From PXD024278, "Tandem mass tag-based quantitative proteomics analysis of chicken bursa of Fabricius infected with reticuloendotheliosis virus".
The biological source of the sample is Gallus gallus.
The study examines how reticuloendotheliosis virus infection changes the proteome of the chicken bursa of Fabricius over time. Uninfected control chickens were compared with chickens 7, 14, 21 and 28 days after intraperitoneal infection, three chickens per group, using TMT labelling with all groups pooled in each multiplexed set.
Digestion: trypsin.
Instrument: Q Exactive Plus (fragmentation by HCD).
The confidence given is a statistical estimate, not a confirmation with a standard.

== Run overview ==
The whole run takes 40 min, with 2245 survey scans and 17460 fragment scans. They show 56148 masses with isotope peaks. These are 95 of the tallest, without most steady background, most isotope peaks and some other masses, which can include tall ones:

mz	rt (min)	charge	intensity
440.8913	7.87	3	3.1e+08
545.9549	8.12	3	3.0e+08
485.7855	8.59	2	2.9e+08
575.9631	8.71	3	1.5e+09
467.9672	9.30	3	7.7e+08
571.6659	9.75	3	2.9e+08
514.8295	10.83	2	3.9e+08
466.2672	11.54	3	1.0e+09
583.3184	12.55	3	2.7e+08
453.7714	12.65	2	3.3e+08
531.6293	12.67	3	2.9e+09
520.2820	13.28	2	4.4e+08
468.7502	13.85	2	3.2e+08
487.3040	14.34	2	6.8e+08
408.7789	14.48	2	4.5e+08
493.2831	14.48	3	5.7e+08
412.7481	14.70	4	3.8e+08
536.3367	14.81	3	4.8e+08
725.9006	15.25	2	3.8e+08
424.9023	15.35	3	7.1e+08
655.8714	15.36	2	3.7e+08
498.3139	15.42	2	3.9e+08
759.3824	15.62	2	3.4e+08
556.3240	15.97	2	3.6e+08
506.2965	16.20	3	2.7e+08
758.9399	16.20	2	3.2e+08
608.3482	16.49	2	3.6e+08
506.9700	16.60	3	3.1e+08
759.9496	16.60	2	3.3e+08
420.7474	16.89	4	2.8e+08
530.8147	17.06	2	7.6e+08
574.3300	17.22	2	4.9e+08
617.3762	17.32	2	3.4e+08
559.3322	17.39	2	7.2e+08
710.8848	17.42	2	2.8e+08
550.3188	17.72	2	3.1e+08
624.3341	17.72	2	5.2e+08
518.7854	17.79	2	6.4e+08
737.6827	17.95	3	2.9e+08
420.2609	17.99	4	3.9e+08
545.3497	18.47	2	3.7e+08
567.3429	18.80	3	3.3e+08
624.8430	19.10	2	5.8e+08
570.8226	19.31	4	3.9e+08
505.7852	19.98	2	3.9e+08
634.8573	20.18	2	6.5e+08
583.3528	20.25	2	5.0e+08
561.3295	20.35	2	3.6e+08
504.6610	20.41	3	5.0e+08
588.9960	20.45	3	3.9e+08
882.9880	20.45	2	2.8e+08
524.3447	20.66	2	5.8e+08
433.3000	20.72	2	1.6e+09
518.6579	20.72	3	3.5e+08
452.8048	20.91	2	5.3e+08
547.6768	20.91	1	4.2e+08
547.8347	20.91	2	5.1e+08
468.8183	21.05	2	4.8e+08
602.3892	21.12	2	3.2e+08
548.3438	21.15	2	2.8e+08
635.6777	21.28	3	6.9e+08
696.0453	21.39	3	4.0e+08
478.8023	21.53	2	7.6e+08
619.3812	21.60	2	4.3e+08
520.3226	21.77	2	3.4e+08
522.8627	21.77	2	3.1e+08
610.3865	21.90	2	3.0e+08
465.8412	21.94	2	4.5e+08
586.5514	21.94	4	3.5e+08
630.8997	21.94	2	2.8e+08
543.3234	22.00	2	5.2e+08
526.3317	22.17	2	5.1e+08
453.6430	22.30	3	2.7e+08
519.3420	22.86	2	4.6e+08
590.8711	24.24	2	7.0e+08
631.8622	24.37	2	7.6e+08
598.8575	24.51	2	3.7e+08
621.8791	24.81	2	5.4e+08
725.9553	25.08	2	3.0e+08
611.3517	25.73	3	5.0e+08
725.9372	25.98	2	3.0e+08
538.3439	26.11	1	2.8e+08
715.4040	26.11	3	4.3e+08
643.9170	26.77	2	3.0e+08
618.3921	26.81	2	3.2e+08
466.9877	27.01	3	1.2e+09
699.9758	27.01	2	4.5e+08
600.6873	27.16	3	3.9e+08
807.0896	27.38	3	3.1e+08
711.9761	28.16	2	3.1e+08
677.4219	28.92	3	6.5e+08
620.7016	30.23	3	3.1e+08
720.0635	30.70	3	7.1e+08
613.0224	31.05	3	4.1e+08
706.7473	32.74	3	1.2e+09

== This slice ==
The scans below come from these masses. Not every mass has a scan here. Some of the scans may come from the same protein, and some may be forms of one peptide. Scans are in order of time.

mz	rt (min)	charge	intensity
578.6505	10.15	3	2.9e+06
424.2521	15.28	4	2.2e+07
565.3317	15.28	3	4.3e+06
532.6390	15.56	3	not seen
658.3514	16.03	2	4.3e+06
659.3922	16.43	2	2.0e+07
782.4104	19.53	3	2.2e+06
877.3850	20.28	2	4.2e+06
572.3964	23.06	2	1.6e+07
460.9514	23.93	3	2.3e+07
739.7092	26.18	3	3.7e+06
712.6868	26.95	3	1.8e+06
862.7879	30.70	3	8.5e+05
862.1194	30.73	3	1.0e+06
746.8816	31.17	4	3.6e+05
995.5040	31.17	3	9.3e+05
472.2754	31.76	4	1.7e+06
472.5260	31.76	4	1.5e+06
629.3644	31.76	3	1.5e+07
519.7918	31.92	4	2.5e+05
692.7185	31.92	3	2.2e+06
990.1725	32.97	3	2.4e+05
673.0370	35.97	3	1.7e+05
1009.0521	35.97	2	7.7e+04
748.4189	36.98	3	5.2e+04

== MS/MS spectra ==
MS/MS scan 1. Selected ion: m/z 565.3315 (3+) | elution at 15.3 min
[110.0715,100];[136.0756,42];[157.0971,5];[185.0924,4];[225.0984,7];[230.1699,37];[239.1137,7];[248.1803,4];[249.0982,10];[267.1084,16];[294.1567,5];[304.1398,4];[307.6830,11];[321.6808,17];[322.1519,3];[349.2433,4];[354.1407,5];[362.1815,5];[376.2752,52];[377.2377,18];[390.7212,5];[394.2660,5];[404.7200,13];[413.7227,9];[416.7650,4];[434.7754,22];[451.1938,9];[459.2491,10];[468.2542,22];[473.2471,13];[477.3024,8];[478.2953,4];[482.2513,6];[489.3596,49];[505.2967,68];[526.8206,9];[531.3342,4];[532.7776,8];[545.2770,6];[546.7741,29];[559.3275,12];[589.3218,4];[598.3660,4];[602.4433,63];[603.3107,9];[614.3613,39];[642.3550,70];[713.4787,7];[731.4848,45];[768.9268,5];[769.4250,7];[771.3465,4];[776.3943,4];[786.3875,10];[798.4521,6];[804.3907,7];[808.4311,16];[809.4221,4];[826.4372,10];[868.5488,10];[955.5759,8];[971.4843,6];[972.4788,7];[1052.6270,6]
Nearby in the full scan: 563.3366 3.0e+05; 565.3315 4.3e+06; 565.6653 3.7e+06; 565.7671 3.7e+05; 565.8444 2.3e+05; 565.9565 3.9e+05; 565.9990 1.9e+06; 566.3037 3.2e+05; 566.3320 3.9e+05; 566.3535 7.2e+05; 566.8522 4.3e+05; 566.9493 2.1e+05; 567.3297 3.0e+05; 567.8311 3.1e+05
Likeliest peptide: [TMT6plex]-FQHPSHELLK[TMT6plex]
Probability correct: 0.99
Interpreted peaks:
110.07  imm(H)
157.10  int. PS-CO
185.09  int. PS
225.10  int. SH
230.17  tag ion
239.11  int. HE-CO
249.10  int. HE-H2O
267.11  int. HE
304.14  int. HPS-H2O
321.68  b3++
322.15  int. HPS
349.24  a1
354.14  int. SHE
376.28  y1
377.24  b1
404.72  b5-H2O++
413.72  b5++
434.78  y5++
451.19  int. PSHE
473.25  b6-H2O++
477.30  a2
478.30  y6++
482.25  b6++
489.36  y2
505.30  b2
526.82  y7++
546.77  b7++
559.33  precursor-H2O+++
602.44  y3
603.31  b8++
614.36  a3
642.36  b3
713.48  y4-H2O
731.48  y4
808.43  b5-H2O
826.44  b5
868.55  y5
955.58  y6
1052.63  y7

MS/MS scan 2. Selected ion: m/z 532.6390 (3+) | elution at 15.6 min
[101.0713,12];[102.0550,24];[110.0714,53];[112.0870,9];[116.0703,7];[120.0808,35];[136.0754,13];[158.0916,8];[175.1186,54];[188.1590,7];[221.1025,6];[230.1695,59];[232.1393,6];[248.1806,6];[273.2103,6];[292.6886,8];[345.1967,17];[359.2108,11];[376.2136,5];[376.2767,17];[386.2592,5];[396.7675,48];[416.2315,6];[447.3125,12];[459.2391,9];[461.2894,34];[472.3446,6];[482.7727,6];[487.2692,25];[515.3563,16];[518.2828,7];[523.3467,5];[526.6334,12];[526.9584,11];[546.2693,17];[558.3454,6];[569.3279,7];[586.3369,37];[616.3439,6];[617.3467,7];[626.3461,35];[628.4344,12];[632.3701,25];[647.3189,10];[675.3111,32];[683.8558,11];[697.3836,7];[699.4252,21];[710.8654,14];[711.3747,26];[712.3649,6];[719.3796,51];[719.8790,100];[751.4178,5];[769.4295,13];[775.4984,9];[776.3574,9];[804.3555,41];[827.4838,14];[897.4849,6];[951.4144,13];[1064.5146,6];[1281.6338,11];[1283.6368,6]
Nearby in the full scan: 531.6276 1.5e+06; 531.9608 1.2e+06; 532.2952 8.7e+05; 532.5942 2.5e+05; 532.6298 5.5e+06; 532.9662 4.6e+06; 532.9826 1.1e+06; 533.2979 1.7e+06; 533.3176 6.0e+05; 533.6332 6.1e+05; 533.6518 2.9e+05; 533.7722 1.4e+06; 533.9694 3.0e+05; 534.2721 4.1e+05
Likeliest peptide: [TMT6plex]-EQVLQHTALTAR
Probability correct: 0.90
Interpreted peaks:
101.07  imm(Q)
102.06  imm(E)
110.07  imm(H)
112.09  imm(R-NH3)
158.09  y1-NH3
175.12  y1
230.17  tag ion
359.21  b1
376.21  y7-H2O++
482.77  b6++
487.27  b2
526.63  precursor-H2O+++
526.96  precursor-NH3+++
558.35  a3
586.34  b3
632.37  y6
699.43  b4
751.42  y7-H2O
769.43  y7
827.48  b5
897.48  y8

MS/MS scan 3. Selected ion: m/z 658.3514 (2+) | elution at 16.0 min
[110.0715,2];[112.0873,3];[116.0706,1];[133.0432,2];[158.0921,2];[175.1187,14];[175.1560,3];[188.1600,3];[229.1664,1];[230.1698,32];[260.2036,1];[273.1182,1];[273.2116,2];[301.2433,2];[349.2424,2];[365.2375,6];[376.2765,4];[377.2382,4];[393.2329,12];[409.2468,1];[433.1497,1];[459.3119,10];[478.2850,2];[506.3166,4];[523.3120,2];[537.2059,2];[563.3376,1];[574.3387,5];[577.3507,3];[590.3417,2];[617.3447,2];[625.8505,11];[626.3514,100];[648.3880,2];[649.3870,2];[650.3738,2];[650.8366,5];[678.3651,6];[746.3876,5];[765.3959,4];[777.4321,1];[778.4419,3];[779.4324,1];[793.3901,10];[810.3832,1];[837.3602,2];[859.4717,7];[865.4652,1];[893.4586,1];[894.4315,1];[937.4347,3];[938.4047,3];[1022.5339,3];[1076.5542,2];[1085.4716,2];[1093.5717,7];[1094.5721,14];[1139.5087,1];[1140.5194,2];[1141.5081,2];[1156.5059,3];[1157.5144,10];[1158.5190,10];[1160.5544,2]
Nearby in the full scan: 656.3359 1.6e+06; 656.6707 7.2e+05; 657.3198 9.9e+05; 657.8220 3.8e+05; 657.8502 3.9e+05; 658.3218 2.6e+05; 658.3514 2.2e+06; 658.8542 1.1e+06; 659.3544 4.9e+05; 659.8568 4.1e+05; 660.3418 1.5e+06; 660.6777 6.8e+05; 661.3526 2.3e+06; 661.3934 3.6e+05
Likeliest peptide: [TMT6plex]-YLGDDM[Oxidation]K[TMT6plex]
Probability correct: 0.90
Interpreted peaks:
230.17  tag ion
365.24  a1
376.28  y1
393.23  b1
459.31  y2-CH4SO
506.32  b2
523.31  y2
563.34  b3
574.34  y3-CH4SO
626.35  precursor-CH4SO++
650.37  a4
678.37  b4
746.39  y5-CH4SO
765.40  a5
793.39  b5
810.38  y5
859.47  y6-CH4SO
Looks chimeric with: [TMT6plex]-FTVAESC[Carbamidomethyl]DR, 2+, precursor 657.32. Ions: y1 175.12, b2 478.29, y4 537.21, b3 577.35, b4 648.39, b5 777.43

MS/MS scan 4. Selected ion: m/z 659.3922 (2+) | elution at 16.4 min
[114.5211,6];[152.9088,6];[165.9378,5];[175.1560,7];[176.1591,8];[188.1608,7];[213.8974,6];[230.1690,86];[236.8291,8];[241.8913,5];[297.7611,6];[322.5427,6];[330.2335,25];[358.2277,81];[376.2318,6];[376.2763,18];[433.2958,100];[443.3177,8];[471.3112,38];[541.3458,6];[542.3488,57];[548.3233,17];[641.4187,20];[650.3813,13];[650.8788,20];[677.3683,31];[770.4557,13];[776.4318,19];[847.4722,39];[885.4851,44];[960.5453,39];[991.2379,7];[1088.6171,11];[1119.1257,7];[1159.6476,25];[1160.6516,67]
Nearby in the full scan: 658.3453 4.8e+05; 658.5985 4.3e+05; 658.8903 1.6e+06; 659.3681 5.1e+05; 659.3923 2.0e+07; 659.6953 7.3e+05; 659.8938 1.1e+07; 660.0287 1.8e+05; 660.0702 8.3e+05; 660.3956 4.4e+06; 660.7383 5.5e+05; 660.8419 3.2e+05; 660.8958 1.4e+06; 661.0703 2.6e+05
Likeliest peptide: [TMT6plex]-QLAVEDGK[TMT6plex]
Probability correct: 0.99
Interpreted peaks:
230.17  tag ion
330.23  a1
358.23  b1
376.28  y1
433.30  y2
443.32  a2
471.31  b2
542.35  b3
548.32  y3
641.42  b4
650.38  precursor-H2O++
650.88  precursor-NH3++
677.37  y4
770.46  b5
776.43  y5
847.47  y6
885.49  b6
960.55  y7

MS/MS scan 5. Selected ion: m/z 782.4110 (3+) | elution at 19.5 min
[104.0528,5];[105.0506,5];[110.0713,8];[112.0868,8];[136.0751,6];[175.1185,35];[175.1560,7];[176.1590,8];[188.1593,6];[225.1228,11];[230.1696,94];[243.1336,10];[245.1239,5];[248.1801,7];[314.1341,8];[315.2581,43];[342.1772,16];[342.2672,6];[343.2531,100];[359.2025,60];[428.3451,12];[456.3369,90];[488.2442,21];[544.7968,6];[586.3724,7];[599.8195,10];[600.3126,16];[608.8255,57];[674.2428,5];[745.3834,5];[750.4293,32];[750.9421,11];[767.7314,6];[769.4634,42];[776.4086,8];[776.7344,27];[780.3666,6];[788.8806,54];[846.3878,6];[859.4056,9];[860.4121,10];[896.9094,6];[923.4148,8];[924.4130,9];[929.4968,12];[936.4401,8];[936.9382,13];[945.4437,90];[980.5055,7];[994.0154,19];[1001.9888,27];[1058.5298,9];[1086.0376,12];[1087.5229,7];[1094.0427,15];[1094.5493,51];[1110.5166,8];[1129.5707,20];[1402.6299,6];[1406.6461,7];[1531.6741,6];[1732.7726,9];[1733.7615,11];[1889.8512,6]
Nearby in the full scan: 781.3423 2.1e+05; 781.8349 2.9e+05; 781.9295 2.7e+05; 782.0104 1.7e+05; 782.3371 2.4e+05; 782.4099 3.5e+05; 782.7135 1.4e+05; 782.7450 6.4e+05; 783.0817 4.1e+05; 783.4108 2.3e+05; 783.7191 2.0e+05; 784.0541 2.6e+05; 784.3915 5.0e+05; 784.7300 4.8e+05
Likeliest peptide: [TMT6plex]-IIPTDMNDQNK[TMT6plex]EEPSR
Probability correct: 0.99
Interpreted peaks:
104.05  imm(M)
112.09  imm(R-NH3)
175.12  y1
230.17  tag ion
245.12  y2-NH3
314.13  int. PTD
315.26  a1
342.18  y3-NH3
343.25  b1
359.20  y3
428.35  a2
456.34  b2
488.24  y4
544.80  y7++
599.82  y8-H2O++
600.31  y8-NH3++
608.83  y8++
674.24  int. PTDMND
769.46  b5
776.41  precursor-H2O+++
776.73  precursor-NH3+++
780.37  y11-NH3++
788.88  y11++
846.39  y12++
896.91  y13++
929.50  b12++
936.44  y14-H2O++
936.94  y14-NH3++
945.44  y14++
994.02  b13++
1001.99  y15++
1129.57  b8

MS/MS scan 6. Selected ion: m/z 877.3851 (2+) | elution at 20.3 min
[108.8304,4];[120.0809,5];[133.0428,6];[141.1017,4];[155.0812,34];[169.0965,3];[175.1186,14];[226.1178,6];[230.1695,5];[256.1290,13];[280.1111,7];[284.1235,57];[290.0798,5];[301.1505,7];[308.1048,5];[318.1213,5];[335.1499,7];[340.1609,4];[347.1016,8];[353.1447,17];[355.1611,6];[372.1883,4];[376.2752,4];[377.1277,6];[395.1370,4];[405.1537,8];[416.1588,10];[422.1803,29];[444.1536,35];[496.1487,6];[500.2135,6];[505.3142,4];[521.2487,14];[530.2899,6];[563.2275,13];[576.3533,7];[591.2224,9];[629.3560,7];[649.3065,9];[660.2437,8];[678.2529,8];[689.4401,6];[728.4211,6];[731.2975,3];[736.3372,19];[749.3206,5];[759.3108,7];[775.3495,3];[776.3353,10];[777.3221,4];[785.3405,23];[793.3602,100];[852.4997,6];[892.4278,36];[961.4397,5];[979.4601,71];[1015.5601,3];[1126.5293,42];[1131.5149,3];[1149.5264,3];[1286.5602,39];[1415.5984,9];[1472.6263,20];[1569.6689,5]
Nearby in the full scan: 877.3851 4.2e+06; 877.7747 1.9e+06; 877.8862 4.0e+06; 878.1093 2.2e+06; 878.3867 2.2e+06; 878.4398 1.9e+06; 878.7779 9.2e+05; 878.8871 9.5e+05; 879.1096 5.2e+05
Likeliest peptide: [Acetyl]-AAPGEC[Carbamidomethyl]FSVGSQVSC[Carbamidomethyl]R
Probability correct: 0.99
Interpreted peaks:
120.08  imm(F)
133.04  imm(C(cam))
141.10  int. AP-CO
155.08  int. PG
169.10  int. AP
175.12  y1
226.12  int. APG
280.11  int. C[Carbamidomethyl]F-CO
284.12  int. PGE
290.08  int. EC[Carbamidomethyl]
308.10  int. C[Carbamidomethyl]F
318.12  y2-NH3
335.15  y2
347.10  int. GEC[Carbamidomethyl]
355.16  int. APGE
372.19  int. VGSQ
377.13  int. C[Carbamidomethyl]FS-H2O
395.14  int. C[Carbamidomethyl]FS
405.15  y3-NH3
422.18  y3
444.15  int. PGEC[Carbamidomethyl]
521.25  y4
591.22  int. PGEC[Carbamidomethyl]F
649.31  y5
678.25  int. PGEC[Carbamidomethyl]FS
736.34  y6
775.35  y7-H2O
776.34  y7-NH3
785.34  y14++
793.36  y7
892.43  y8
979.46  y9
1126.53  y10
1286.56  y11
1415.60  y12
1472.63  y13
1569.67  y14
Looks chimeric with: [TMT6plex]-HYVVC[Carbamidomethyl]C[Carbamidomethyl]TPQNQYYLAEK[TMT6plex], 3+, precursor 877.78. Ions: y1 376.28, y2 505.31, b2 530.29, y3 576.35, b3 629.36, y4 689.44, y5 852.50, y6 1015.56

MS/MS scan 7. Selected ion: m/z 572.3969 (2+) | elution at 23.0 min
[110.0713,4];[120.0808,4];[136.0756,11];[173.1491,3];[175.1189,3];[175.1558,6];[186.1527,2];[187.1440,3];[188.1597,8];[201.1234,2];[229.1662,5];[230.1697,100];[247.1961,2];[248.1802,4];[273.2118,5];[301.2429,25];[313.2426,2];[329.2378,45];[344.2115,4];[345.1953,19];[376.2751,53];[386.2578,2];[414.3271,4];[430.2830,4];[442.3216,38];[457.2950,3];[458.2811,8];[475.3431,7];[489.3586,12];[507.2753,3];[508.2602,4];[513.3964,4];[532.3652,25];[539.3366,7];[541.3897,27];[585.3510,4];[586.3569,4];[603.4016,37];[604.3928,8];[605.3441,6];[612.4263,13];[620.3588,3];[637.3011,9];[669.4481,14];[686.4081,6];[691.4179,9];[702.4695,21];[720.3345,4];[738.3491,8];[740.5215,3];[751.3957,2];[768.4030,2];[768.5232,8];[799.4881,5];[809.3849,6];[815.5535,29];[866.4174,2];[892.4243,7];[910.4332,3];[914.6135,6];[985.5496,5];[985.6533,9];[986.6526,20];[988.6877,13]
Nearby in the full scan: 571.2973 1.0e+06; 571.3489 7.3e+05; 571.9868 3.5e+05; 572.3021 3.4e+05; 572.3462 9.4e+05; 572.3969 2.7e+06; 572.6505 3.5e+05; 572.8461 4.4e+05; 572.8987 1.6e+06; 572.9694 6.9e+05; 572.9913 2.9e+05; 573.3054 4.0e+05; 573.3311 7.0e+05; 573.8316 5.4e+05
Likeliest peptide: [TMT6plex]-VLVAGVK[TMT6plex]
Probability correct: 0.99
Interpreted peaks:
230.17  tag ion
301.24  a1
329.24  b1
376.28  y1
414.33  a2
442.32  b2
475.34  y2
513.40  a3
532.37  y3
541.39  b3
603.40  y4
612.43  b4
669.45  b5
702.47  y5
740.52  a6
768.52  b6
815.55  y6

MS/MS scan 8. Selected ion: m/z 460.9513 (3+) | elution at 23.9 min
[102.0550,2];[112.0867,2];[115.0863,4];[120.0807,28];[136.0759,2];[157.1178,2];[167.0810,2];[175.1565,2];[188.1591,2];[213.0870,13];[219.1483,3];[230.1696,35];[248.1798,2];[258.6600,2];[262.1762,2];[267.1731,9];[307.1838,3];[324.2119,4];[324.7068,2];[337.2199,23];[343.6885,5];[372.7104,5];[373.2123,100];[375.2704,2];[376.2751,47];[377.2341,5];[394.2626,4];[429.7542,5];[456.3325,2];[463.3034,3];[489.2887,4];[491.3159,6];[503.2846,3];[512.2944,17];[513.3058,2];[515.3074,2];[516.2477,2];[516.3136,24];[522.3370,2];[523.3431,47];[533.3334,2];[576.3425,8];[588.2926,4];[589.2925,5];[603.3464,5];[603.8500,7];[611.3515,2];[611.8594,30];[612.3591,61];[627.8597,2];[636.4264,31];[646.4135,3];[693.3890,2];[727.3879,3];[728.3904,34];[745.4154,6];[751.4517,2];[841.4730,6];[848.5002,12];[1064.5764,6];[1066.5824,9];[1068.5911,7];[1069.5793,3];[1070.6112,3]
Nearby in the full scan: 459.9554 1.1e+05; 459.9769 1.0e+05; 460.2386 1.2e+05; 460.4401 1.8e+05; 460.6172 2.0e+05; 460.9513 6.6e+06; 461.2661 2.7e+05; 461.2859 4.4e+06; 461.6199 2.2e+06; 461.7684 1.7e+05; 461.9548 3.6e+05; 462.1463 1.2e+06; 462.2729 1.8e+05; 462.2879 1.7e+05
Likeliest peptide: [TMT6plex]-FRPDIFK[TMT6plex]
Probability correct: 0.99
Interpreted peaks:
112.09  imm(R-NH3)
120.08  imm(F)
213.09  int. PD
230.17  tag ion
258.66  b2-NH3++
262.18  y2++
267.17  b2++
307.18  b3-NH3++
373.21  b4++
376.28  y1
377.23  b1
429.75  b5++
503.28  b6++
516.31  b2-NH3
523.34  y2
533.33  b2
636.43  y3
728.39  b4-NH3
745.42  b4
751.45  y4
841.47  b5-NH3
848.50  y5

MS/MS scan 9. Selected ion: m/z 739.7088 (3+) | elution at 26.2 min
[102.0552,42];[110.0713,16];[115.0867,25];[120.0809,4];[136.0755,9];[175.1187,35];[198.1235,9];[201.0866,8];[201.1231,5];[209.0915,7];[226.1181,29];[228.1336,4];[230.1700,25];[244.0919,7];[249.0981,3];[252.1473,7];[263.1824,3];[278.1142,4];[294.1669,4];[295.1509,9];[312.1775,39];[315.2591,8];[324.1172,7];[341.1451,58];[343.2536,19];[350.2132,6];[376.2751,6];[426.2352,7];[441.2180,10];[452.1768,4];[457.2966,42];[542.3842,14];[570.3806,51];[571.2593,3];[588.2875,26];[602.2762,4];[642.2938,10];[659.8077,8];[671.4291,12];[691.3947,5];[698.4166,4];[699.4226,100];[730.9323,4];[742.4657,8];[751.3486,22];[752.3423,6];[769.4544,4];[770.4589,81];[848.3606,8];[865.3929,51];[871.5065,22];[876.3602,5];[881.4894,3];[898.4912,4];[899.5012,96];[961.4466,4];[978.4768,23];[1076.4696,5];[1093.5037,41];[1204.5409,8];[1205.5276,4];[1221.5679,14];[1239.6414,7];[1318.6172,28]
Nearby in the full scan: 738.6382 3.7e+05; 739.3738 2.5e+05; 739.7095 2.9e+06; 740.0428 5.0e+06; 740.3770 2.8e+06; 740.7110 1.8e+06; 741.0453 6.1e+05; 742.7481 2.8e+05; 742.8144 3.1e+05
Likeliest peptide: [TMT6plex]-INLEAEPQDINYFEHR
Probability correct: 0.99
Interpreted peaks:
102.06  imm(E)
110.07  imm(H)
120.08  imm(F)
136.08  imm(Y)
175.12  y1
198.12  int. PQ-CO
201.09  int. EA
226.12  int. PQ
228.13  int. NL
230.17  tag ion
244.09  int. QD
278.11  int. NY
294.17  y2-H2O
295.15  y2-NH3
312.18  y2
315.26  a1
341.15  int. PQD
343.25  b1
441.22  y3
457.30  b2
542.38  a3
570.38  b3
571.26  y4-NH3
588.29  y4
602.28  y9-H2O++
659.81  y10++
671.43  a4
699.42  b4
742.47  a5
751.35  y5
770.46  b5
848.36  y6-NH3
865.39  y6
871.51  a6
881.49  b6-H2O
899.50  b6
961.45  y7-NH3
978.48  y7
1076.47  y8-NH3
1093.50  y8
1204.54  y9-NH3
1221.57  y9
1239.64  b9
1318.62  y10

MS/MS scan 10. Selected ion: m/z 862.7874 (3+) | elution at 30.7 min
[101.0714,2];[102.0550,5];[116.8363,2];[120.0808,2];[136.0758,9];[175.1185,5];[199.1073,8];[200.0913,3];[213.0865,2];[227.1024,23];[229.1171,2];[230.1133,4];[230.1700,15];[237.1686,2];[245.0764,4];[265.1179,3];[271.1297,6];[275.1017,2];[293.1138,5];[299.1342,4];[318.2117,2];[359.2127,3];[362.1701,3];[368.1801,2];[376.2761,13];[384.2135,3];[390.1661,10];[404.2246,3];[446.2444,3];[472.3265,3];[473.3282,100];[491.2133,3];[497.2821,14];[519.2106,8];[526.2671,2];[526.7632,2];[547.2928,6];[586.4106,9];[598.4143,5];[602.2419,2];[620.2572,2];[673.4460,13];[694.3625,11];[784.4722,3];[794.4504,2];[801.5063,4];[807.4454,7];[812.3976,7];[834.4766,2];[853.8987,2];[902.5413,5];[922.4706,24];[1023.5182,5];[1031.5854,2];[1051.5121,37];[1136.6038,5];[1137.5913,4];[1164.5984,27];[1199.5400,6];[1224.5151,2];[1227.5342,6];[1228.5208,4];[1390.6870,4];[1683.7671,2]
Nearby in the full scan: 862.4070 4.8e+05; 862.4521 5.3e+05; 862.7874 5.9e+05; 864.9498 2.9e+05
Likeliest peptide: [TMT6plex]-ESTFLDELPEYETQSLPK[TMT6plex] via the M+2 peak
Probability correct: 0.99
Interpreted peaks:
101.07  imm(Q)
102.06  imm(E)
120.08  imm(F)
136.08  imm(Y)
199.11  int. PE-CO
227.10  int. PE
229.12  int. LD
230.11  int. TQ
230.17  tag ion
237.17  y2++
245.08  int. DE
265.12  int. EY-CO
275.10  int. EY-H2O
293.11  int. EY
359.21  b1
376.28  y1
390.17  int. PEY
446.24  b2
473.33  y2
519.21  int. PEYE
547.29  b3
586.41  y3
620.26  int. PEYET
673.45  y4
694.36  b4
784.47  y5-NH3
801.51  y5
807.45  b5
902.54  y6
922.47  b6
1023.52  a7
1031.59  y7
1051.51  b7
1136.60  a8
1164.60  b8
1390.69  b10

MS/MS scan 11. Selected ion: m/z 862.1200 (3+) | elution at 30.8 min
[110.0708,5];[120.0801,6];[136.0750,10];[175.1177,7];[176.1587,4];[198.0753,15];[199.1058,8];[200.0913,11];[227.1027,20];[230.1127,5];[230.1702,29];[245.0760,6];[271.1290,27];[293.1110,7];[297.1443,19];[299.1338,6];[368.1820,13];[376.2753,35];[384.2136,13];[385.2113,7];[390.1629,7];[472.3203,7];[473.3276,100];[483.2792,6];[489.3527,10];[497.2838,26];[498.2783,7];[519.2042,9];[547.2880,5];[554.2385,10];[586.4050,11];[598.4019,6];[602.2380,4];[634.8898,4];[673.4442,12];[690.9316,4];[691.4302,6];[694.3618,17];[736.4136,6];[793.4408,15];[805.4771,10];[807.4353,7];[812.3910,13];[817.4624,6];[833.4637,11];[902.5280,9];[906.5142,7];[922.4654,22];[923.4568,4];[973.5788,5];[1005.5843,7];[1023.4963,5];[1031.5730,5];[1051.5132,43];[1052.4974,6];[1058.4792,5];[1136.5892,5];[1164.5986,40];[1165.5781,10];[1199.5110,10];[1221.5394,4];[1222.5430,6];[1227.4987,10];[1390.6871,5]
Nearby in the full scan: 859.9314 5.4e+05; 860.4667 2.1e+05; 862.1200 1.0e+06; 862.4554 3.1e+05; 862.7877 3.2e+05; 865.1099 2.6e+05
Likeliest peptide: [TMT6plex]-ESTFLDELPEYETQSLPK[TMT6plex]
Probability correct: 0.99
Interpreted peaks:
120.08  imm(F)
136.08  imm(Y)
199.11  int. PE-CO
227.10  int. PE
230.11  int. TQ
230.17  tag ion
245.08  int. DE
293.11  int. EY
376.28  y1
390.16  int. PEY
473.33  y2
519.20  int. PEYE
547.29  b3
586.41  y3
673.44  y4
694.36  b4
807.44  b5
922.47  b6
1031.57  y7
1051.51  b7
1164.60  b8
1390.69  b10

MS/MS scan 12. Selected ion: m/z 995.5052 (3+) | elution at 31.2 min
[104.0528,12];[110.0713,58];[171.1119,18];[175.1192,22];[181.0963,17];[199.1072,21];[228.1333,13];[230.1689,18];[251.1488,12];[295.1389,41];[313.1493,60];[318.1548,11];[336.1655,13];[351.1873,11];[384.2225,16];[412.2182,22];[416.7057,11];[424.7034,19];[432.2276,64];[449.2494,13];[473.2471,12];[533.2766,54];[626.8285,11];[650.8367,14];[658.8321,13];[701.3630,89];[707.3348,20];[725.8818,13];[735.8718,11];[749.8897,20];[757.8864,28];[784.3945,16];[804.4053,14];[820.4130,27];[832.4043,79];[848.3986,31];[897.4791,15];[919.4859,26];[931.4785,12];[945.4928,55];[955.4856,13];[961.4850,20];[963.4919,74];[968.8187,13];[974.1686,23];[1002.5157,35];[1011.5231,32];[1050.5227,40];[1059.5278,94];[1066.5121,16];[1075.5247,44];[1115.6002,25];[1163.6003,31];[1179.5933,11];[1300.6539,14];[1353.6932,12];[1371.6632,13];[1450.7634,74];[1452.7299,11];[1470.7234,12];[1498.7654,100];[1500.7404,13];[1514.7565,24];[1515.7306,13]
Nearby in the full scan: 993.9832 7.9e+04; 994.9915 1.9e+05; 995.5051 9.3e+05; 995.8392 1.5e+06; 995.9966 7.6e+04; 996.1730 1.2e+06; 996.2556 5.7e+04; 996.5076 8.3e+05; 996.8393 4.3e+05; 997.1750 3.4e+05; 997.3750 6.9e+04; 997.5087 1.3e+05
Likeliest peptide: [TMT6plex]-SDTPAMLNPTNVPTHLM[Oxidation]VLC[Carbamidomethyl]C[Carbamidomethyl]VLR
Probability correct: 0.90
Other contenders: [TMT6plex]-SDTPAM[Oxidation]LNPTNVPTHLMVLC[Carbamidomethyl]C[Carbamidomethyl]VLR (prob. 0.05)
Interpreted peaks, assuming the first:
104.05  imm(M)
110.07  imm(H)
171.11  int. TP-CO
175.12  y1
181.10  int. TP-H2O
199.11  int. TP
228.13  int. LN
230.17  tag ion
251.15  int. HL
295.14  int. NPT-H2O
313.15  int. NPT
318.15  int. PTH-H2O
336.17  int. PTH
412.22  int. PTNV
432.23  b2
449.25  int. PTHL
533.28  b3
658.83  y10++
701.36  b5
707.33  y5
725.88  y12-CH4SO++
757.89  y12++
804.41  a6
820.41  y6
832.40  b6
919.49  y7
945.49  b7
963.49  y16++
974.17  precursor-CH4SO+++
1002.52  y8-CH4SO
1011.52  y17-H2O++
1059.53  b8
1066.51  y8
1115.60  y9-CH4SO
1179.59  y9
1353.69  b11-H2O
1371.66  b11
1450.76  y12-CH4SO
1452.73  b12-H2O
1470.72  b12
1514.76  y12

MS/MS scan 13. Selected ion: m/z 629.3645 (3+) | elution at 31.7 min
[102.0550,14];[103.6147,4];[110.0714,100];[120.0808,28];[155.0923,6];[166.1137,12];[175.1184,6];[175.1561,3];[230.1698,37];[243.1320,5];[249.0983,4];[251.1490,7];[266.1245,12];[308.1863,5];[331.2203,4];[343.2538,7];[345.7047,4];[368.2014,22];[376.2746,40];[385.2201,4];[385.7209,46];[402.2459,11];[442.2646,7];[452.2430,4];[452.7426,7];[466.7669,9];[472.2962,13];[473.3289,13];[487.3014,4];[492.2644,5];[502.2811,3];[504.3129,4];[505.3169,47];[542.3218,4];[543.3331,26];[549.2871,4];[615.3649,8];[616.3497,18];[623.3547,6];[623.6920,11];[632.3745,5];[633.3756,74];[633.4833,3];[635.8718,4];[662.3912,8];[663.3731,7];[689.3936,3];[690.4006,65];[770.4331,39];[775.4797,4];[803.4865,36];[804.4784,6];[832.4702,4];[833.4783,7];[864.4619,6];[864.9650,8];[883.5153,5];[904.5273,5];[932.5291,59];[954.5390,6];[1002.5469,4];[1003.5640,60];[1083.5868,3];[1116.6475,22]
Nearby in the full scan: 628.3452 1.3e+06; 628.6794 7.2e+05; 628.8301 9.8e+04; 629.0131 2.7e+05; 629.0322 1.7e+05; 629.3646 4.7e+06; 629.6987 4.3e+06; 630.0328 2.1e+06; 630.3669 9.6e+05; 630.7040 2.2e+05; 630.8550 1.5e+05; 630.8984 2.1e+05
Likeliest peptide: [TMT6plex]-LEAFIEALHQEK[TMT6plex]
Probability correct: 0.99
Interpreted peaks:
102.06  imm(E)
110.07  imm(H)
120.08  imm(F)
230.17  tag ion
243.13  int. IE
251.15  int. LH
266.12  int. HQ
308.19  y3-H2O++
343.25  b1
376.27  y1
385.72  y4++
442.26  y5++
472.30  b2
487.30  y2-H2O
505.32  y2
543.33  b3
615.36  y3-H2O
616.35  y3-NH3
623.35  precursor-H2O+++
623.69  precursor-NH3+++
633.38  y3
663.37  y9-H2O++
690.40  b4
770.43  y4
803.49  b5
883.52  y5
904.53  a6
932.53  b6
1003.56  b7
1116.65  b8

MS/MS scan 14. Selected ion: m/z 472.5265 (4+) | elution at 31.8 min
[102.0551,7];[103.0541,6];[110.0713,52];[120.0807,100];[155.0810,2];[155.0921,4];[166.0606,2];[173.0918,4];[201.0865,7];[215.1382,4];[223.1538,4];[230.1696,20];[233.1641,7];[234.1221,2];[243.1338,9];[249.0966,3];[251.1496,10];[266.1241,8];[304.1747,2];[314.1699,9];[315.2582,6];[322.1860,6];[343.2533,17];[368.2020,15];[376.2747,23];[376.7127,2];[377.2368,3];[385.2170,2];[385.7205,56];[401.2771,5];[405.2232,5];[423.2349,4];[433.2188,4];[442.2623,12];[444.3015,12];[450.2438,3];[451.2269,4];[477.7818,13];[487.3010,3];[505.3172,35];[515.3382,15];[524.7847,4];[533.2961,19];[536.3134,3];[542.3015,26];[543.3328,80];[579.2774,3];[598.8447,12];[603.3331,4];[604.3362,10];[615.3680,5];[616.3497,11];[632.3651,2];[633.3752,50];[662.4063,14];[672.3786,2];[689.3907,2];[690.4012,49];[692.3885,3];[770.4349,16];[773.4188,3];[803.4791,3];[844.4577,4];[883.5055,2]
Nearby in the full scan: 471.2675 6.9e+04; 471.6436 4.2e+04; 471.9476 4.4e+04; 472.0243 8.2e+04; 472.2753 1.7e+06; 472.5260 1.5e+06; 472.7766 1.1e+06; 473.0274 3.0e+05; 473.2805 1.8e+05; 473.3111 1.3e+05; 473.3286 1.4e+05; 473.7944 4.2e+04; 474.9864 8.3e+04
Likeliest peptide: [TMT6plex]-LEAFIEALHQEK[TMT6plex] via the M+1 peak
Probability correct: 0.99
Interpreted peaks:
102.06  imm(E)
110.07  imm(H)
120.08  imm(F)
173.09  int. EA-CO
201.09  int. EA
215.14  int. IE-CO
223.15  int. LH-CO
230.17  tag ion
243.13  int. IE
251.15  int. LH
266.12  int. HQ
314.17  int. IEA
315.26  a1
322.19  int. ALH
343.25  b1
376.27  y1
376.71  y4-H2O++
385.72  y4++
442.26  y5++
444.30  a2
450.24  int. ALHQ
451.23  int. EALH
477.78  y6++
505.32  y2
515.34  a3
533.30  y7-H2O++
542.30  y7++
543.33  b3
598.84  y8++
615.37  y3-H2O
616.35  y3-NH3
633.38  y3
662.41  a4
672.38  y9++
690.40  b4
770.43  y4
803.48  b5

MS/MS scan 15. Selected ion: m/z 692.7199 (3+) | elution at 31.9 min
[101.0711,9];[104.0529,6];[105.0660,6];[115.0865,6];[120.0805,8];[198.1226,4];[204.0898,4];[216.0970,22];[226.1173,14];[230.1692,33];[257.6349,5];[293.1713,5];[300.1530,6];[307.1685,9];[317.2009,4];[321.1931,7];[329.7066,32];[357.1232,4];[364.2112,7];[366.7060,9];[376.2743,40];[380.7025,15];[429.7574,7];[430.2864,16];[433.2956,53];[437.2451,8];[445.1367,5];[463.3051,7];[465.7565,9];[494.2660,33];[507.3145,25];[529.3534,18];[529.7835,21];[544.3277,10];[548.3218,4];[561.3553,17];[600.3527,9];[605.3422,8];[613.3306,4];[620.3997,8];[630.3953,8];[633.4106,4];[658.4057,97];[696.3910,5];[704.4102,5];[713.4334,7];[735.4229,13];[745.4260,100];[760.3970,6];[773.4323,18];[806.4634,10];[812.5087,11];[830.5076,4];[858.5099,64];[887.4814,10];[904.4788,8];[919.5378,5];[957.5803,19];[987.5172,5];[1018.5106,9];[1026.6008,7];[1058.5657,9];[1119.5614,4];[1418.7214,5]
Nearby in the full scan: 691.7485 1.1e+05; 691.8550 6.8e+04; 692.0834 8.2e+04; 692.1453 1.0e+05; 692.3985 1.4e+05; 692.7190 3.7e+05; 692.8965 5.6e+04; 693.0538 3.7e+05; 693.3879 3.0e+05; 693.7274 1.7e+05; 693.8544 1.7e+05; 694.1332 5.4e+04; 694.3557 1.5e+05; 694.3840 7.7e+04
Likeliest peptide: [TMT6plex]-SIVTDLVSQMDPQGK[TMT6plex]
Probability correct: 0.99
Interpreted peaks:
101.07  imm(Q)
104.05  imm(M)
198.12  int. PQ-CO
216.10  int. SQ
226.12  int. PQ
230.17  tag ion
317.20  b1
321.19  y4-NH3++
329.71  y4++
376.27  y1
430.29  b2
433.30  y2
529.35  b3
544.33  y3-NH3
561.36  y3
630.40  b4
658.41  y4
745.43  b5
773.43  y5
858.51  b6
904.48  y6
957.58  b7
1026.60  b8-H2O
1119.56  y8
1418.72  b11
Looks chimeric with: [TMT6plex]-ALADIVIPQEYGISK[TMT6plex], 3+, precursor 692.41. Ions: y2 463.31, b4 600.35, y4 633.41, b5 713.43, b6 812.51

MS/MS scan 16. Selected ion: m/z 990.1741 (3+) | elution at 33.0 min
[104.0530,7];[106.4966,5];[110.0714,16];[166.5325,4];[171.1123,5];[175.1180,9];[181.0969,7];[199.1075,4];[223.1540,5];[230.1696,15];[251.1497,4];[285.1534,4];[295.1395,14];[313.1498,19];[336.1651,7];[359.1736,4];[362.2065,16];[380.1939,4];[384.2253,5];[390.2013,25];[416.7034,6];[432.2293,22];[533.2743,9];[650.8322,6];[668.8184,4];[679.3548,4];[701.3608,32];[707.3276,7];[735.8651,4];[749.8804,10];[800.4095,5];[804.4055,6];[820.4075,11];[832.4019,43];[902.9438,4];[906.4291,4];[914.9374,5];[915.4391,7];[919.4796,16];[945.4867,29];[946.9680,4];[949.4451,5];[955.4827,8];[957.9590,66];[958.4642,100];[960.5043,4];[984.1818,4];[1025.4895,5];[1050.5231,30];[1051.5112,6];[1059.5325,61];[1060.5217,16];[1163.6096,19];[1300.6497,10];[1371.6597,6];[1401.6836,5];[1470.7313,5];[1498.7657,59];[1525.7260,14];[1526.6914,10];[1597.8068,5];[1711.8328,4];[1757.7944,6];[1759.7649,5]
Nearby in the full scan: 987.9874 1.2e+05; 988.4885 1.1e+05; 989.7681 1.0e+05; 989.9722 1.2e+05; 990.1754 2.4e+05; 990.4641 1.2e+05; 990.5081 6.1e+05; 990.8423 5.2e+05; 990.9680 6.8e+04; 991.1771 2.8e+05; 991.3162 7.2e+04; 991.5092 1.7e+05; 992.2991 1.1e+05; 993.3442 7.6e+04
Compared with scan 12, this peptide measures about 15.99 Da lighter. The peaks in common include scan 12's b7, b8, b11, b12, y1, y5, y6 and y7. Shifted by that mass, divided by the ion's charge: scan 12's y8 to 1050.52, y9 to 1163.61, y10++ to 650.83, y12 to 1498.77, y12++ to 749.88.
Likeliest peptide: [TMT6plex]-SDTPAMLNPTNVPTHLMVLC[Carbamidomethyl]C[Carbamidomethyl]VLR
Probability correct: 0.99
Interpreted peaks:
104.05  imm(M)
110.07  imm(H)
171.11  int. TP-CO
175.12  y1
181.10  int. TP-H2O
199.11  int. TP
223.15  int. HL-CO
230.17  tag ion
251.15  int. HL
295.14  int. NPT-H2O
313.15  int. NPT
336.17  int. PTH
359.17  int. MLN
432.23  b2
533.27  b3
650.83  y10++
679.35  int. PTHLMV
701.36  b5
707.33  y5
749.88  y12++
804.41  a6
820.41  y6
832.40  b6
919.48  y7
945.49  b7
946.97  y16-NH3++
955.48  y16++
984.18  precursor-H2O+++
1050.52  y8
1059.53  b8
1060.52  y18-NH3++
1163.61  y9
1300.65  y10
1371.66  b11
1401.68  y11
1470.73  b12
1498.77  y12
1597.81  y13

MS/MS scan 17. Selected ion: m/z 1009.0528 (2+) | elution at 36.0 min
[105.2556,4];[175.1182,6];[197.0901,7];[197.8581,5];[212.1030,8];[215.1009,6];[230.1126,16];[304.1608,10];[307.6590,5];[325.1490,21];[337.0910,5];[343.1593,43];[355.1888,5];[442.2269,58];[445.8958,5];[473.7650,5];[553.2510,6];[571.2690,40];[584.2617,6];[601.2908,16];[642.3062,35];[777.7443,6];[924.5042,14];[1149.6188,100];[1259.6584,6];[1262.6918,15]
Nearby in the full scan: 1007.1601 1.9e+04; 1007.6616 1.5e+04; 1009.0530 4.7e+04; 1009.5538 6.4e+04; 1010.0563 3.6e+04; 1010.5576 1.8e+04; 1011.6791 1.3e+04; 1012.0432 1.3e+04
Likeliest peptide: [Acetyl]-ATQVEALLPGAPLLPAEER
Probability correct: 0.99
Interpreted peaks:
175.12  y1
197.09  b2-H2O
212.10  int. TQ-H2O
215.10  b2
230.11  int. TQ
304.16  y2
325.15  b3-H2O
343.16  b3
442.23  b4
571.27  b5
584.26  y5-NH3
601.29  y5
642.31  b6
924.50  y8
1149.62  y11
1262.69  y12

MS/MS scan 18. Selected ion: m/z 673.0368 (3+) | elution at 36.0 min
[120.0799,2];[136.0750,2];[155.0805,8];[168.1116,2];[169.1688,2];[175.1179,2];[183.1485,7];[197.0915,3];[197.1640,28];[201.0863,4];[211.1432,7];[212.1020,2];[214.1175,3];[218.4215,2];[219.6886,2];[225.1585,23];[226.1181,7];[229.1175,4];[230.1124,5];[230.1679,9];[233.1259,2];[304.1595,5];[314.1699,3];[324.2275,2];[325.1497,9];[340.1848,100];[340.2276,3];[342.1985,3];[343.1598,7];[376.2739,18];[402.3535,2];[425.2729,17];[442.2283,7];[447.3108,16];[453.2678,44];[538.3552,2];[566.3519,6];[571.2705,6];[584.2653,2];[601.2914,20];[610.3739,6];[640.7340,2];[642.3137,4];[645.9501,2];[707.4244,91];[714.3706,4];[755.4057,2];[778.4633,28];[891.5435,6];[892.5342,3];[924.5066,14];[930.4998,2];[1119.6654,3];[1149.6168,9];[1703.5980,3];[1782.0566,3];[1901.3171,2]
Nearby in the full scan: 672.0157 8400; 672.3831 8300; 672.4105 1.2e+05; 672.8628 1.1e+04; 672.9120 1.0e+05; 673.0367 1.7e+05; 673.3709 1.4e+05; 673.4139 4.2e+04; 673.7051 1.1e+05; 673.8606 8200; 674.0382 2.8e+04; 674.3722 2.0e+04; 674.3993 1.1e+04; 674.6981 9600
The same neutral mass as scan 17, at another charge and at about the same time. Recurring here: that scan's b4, b5, b6, y1, y2, y5, y8 and y11.
Likeliest peptide: [Acetyl]-ATQVEALLPGAPLLPAEER
Probability correct: 0.99
Interpreted peaks:
175.12  y1
197.09  b2-H2O
304.16  y2
325.15  b3-H2O
343.16  b3
442.23  b4
571.27  b5
584.27  y5-NH3
601.29  y5
642.31  b6
714.37  y6
924.51  y8
1149.62  y11

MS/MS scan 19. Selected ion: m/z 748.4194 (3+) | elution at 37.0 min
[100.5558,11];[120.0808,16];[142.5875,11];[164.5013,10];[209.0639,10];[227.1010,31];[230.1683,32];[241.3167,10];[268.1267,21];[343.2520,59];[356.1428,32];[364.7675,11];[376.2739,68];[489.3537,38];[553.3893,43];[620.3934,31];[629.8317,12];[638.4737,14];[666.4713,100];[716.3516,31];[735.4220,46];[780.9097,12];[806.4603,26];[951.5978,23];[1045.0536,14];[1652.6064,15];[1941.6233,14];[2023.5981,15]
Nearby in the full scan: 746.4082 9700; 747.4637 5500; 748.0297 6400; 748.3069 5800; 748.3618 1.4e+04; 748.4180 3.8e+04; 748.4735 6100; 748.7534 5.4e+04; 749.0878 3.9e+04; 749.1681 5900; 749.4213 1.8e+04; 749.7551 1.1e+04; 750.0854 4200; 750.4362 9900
Likeliest peptide: [TMT6plex]-IPLIPSTPEEMADMLK[TMT6plex]
Probability correct: 0.99
Interpreted peaks:
227.10  int. PE
230.17  tag ion
343.25  b1
356.14  int. PEE
376.27  y1
489.35  y2
553.39  b3
620.39  y3
638.47  a4
666.47  b4
735.42  y4
806.46  y5
951.60  b7

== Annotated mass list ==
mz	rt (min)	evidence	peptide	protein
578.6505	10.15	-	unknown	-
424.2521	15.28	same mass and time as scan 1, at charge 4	[TMT6plex]-FQHPSHELLK[TMT6plex]	LARP1
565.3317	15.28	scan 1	[TMT6plex]-FQHPSHELLK[TMT6plex]	LARP1
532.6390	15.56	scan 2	[TMT6plex]-EQVLQHTALTAR	MAP1A
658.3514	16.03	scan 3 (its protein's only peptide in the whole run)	[TMT6plex]-YLGDDM[Oxidation]K[TMT6plex]	STT3B (rests on one peptide)
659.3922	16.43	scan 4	[TMT6plex]-QLAVEDGK[TMT6plex]	LARP1
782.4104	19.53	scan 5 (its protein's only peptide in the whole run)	[TMT6plex]-IIPTDMNDQNK[TMT6plex]EEPSR	ALG9 (rests on one peptide)
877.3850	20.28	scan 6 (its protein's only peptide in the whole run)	[Acetyl]-AAPGEC[Carbamidomethyl]FSVGSQVSC[Carbamidomethyl]R	LSM12 (rests on one peptide)
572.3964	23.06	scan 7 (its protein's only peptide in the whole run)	[TMT6plex]-VLVAGVK[TMT6plex]	MVK (rests on one peptide)
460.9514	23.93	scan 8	[TMT6plex]-FRPDIFK[TMT6plex]	LARP1
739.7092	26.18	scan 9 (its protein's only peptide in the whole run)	[TMT6plex]-INLEAEPQDINYFEHR	PDLIM3 (rests on one peptide)
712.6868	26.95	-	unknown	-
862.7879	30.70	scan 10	[TMT6plex]-ESTFLDELPEYETQSLPK[TMT6plex] via the M+2 peak	MAP1A
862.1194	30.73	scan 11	[TMT6plex]-ESTFLDELPEYETQSLPK[TMT6plex]	MAP1A
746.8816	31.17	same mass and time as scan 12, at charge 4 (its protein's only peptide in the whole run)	[TMT6plex]-SDTPAMLNPTNVPTHLM[Oxidation]VLC[Carbamidomethyl]C[Carbamidomethyl]VLR (site uncertain)	FAM120C (rests on one peptide)
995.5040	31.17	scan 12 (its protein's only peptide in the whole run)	[TMT6plex]-SDTPAMLNPTNVPTHLM[Oxidation]VLC[Carbamidomethyl]C[Carbamidomethyl]VLR (site uncertain)	FAM120C (rests on one peptide)
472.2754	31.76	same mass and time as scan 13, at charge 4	[TMT6plex]-LEAFIEALHQEK[TMT6plex]	OPA1
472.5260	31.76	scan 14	[TMT6plex]-LEAFIEALHQEK[TMT6plex] via the M+1 peak	OPA1
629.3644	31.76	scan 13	[TMT6plex]-LEAFIEALHQEK[TMT6plex]	OPA1
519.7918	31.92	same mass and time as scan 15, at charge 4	[TMT6plex]-SIVTDLVSQMDPQGK[TMT6plex]	OPA1
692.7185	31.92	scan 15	[TMT6plex]-SIVTDLVSQMDPQGK[TMT6plex]	OPA1
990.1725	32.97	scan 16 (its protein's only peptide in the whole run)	[TMT6plex]-SDTPAMLNPTNVPTHLMVLC[Carbamidomethyl]C[Carbamidomethyl]VLR	FAM120C (rests on one peptide)
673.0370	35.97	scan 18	[Acetyl]-ATQVEALLPGAPLLPAEER	LARP1
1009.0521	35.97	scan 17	[Acetyl]-ATQVEALLPGAPLLPAEER	LARP1
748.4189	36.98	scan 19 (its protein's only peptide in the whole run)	[TMT6plex]-IPLIPSTPEEMADMLK[TMT6plex]	ABHD6 (rests on one peptide)

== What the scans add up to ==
- Scans 1, 4, 8, 17 and 18: 4 peptides of La ribonucleoprotein 1, translational regulator (LARP1, A0A8V0Z015). These scans cover residues 2-20, 824-833, 889-896 and 918-924 of its 1049 residues.
- Scans 2, 10 and 11: 2 peptides of Microtubule associated protein 1A (MAP1A, A0A8V0X6D0). These scans cover residues 871-882 and 1779-1796 of its 3235 residues.
- Scans 13, 14 and 15: 2 peptides of Dynamin-like GTPase OPA1, mitochondrial (OPA1, Q5F499). These scans cover residues 463-477 and 966-977 of its 977 residues.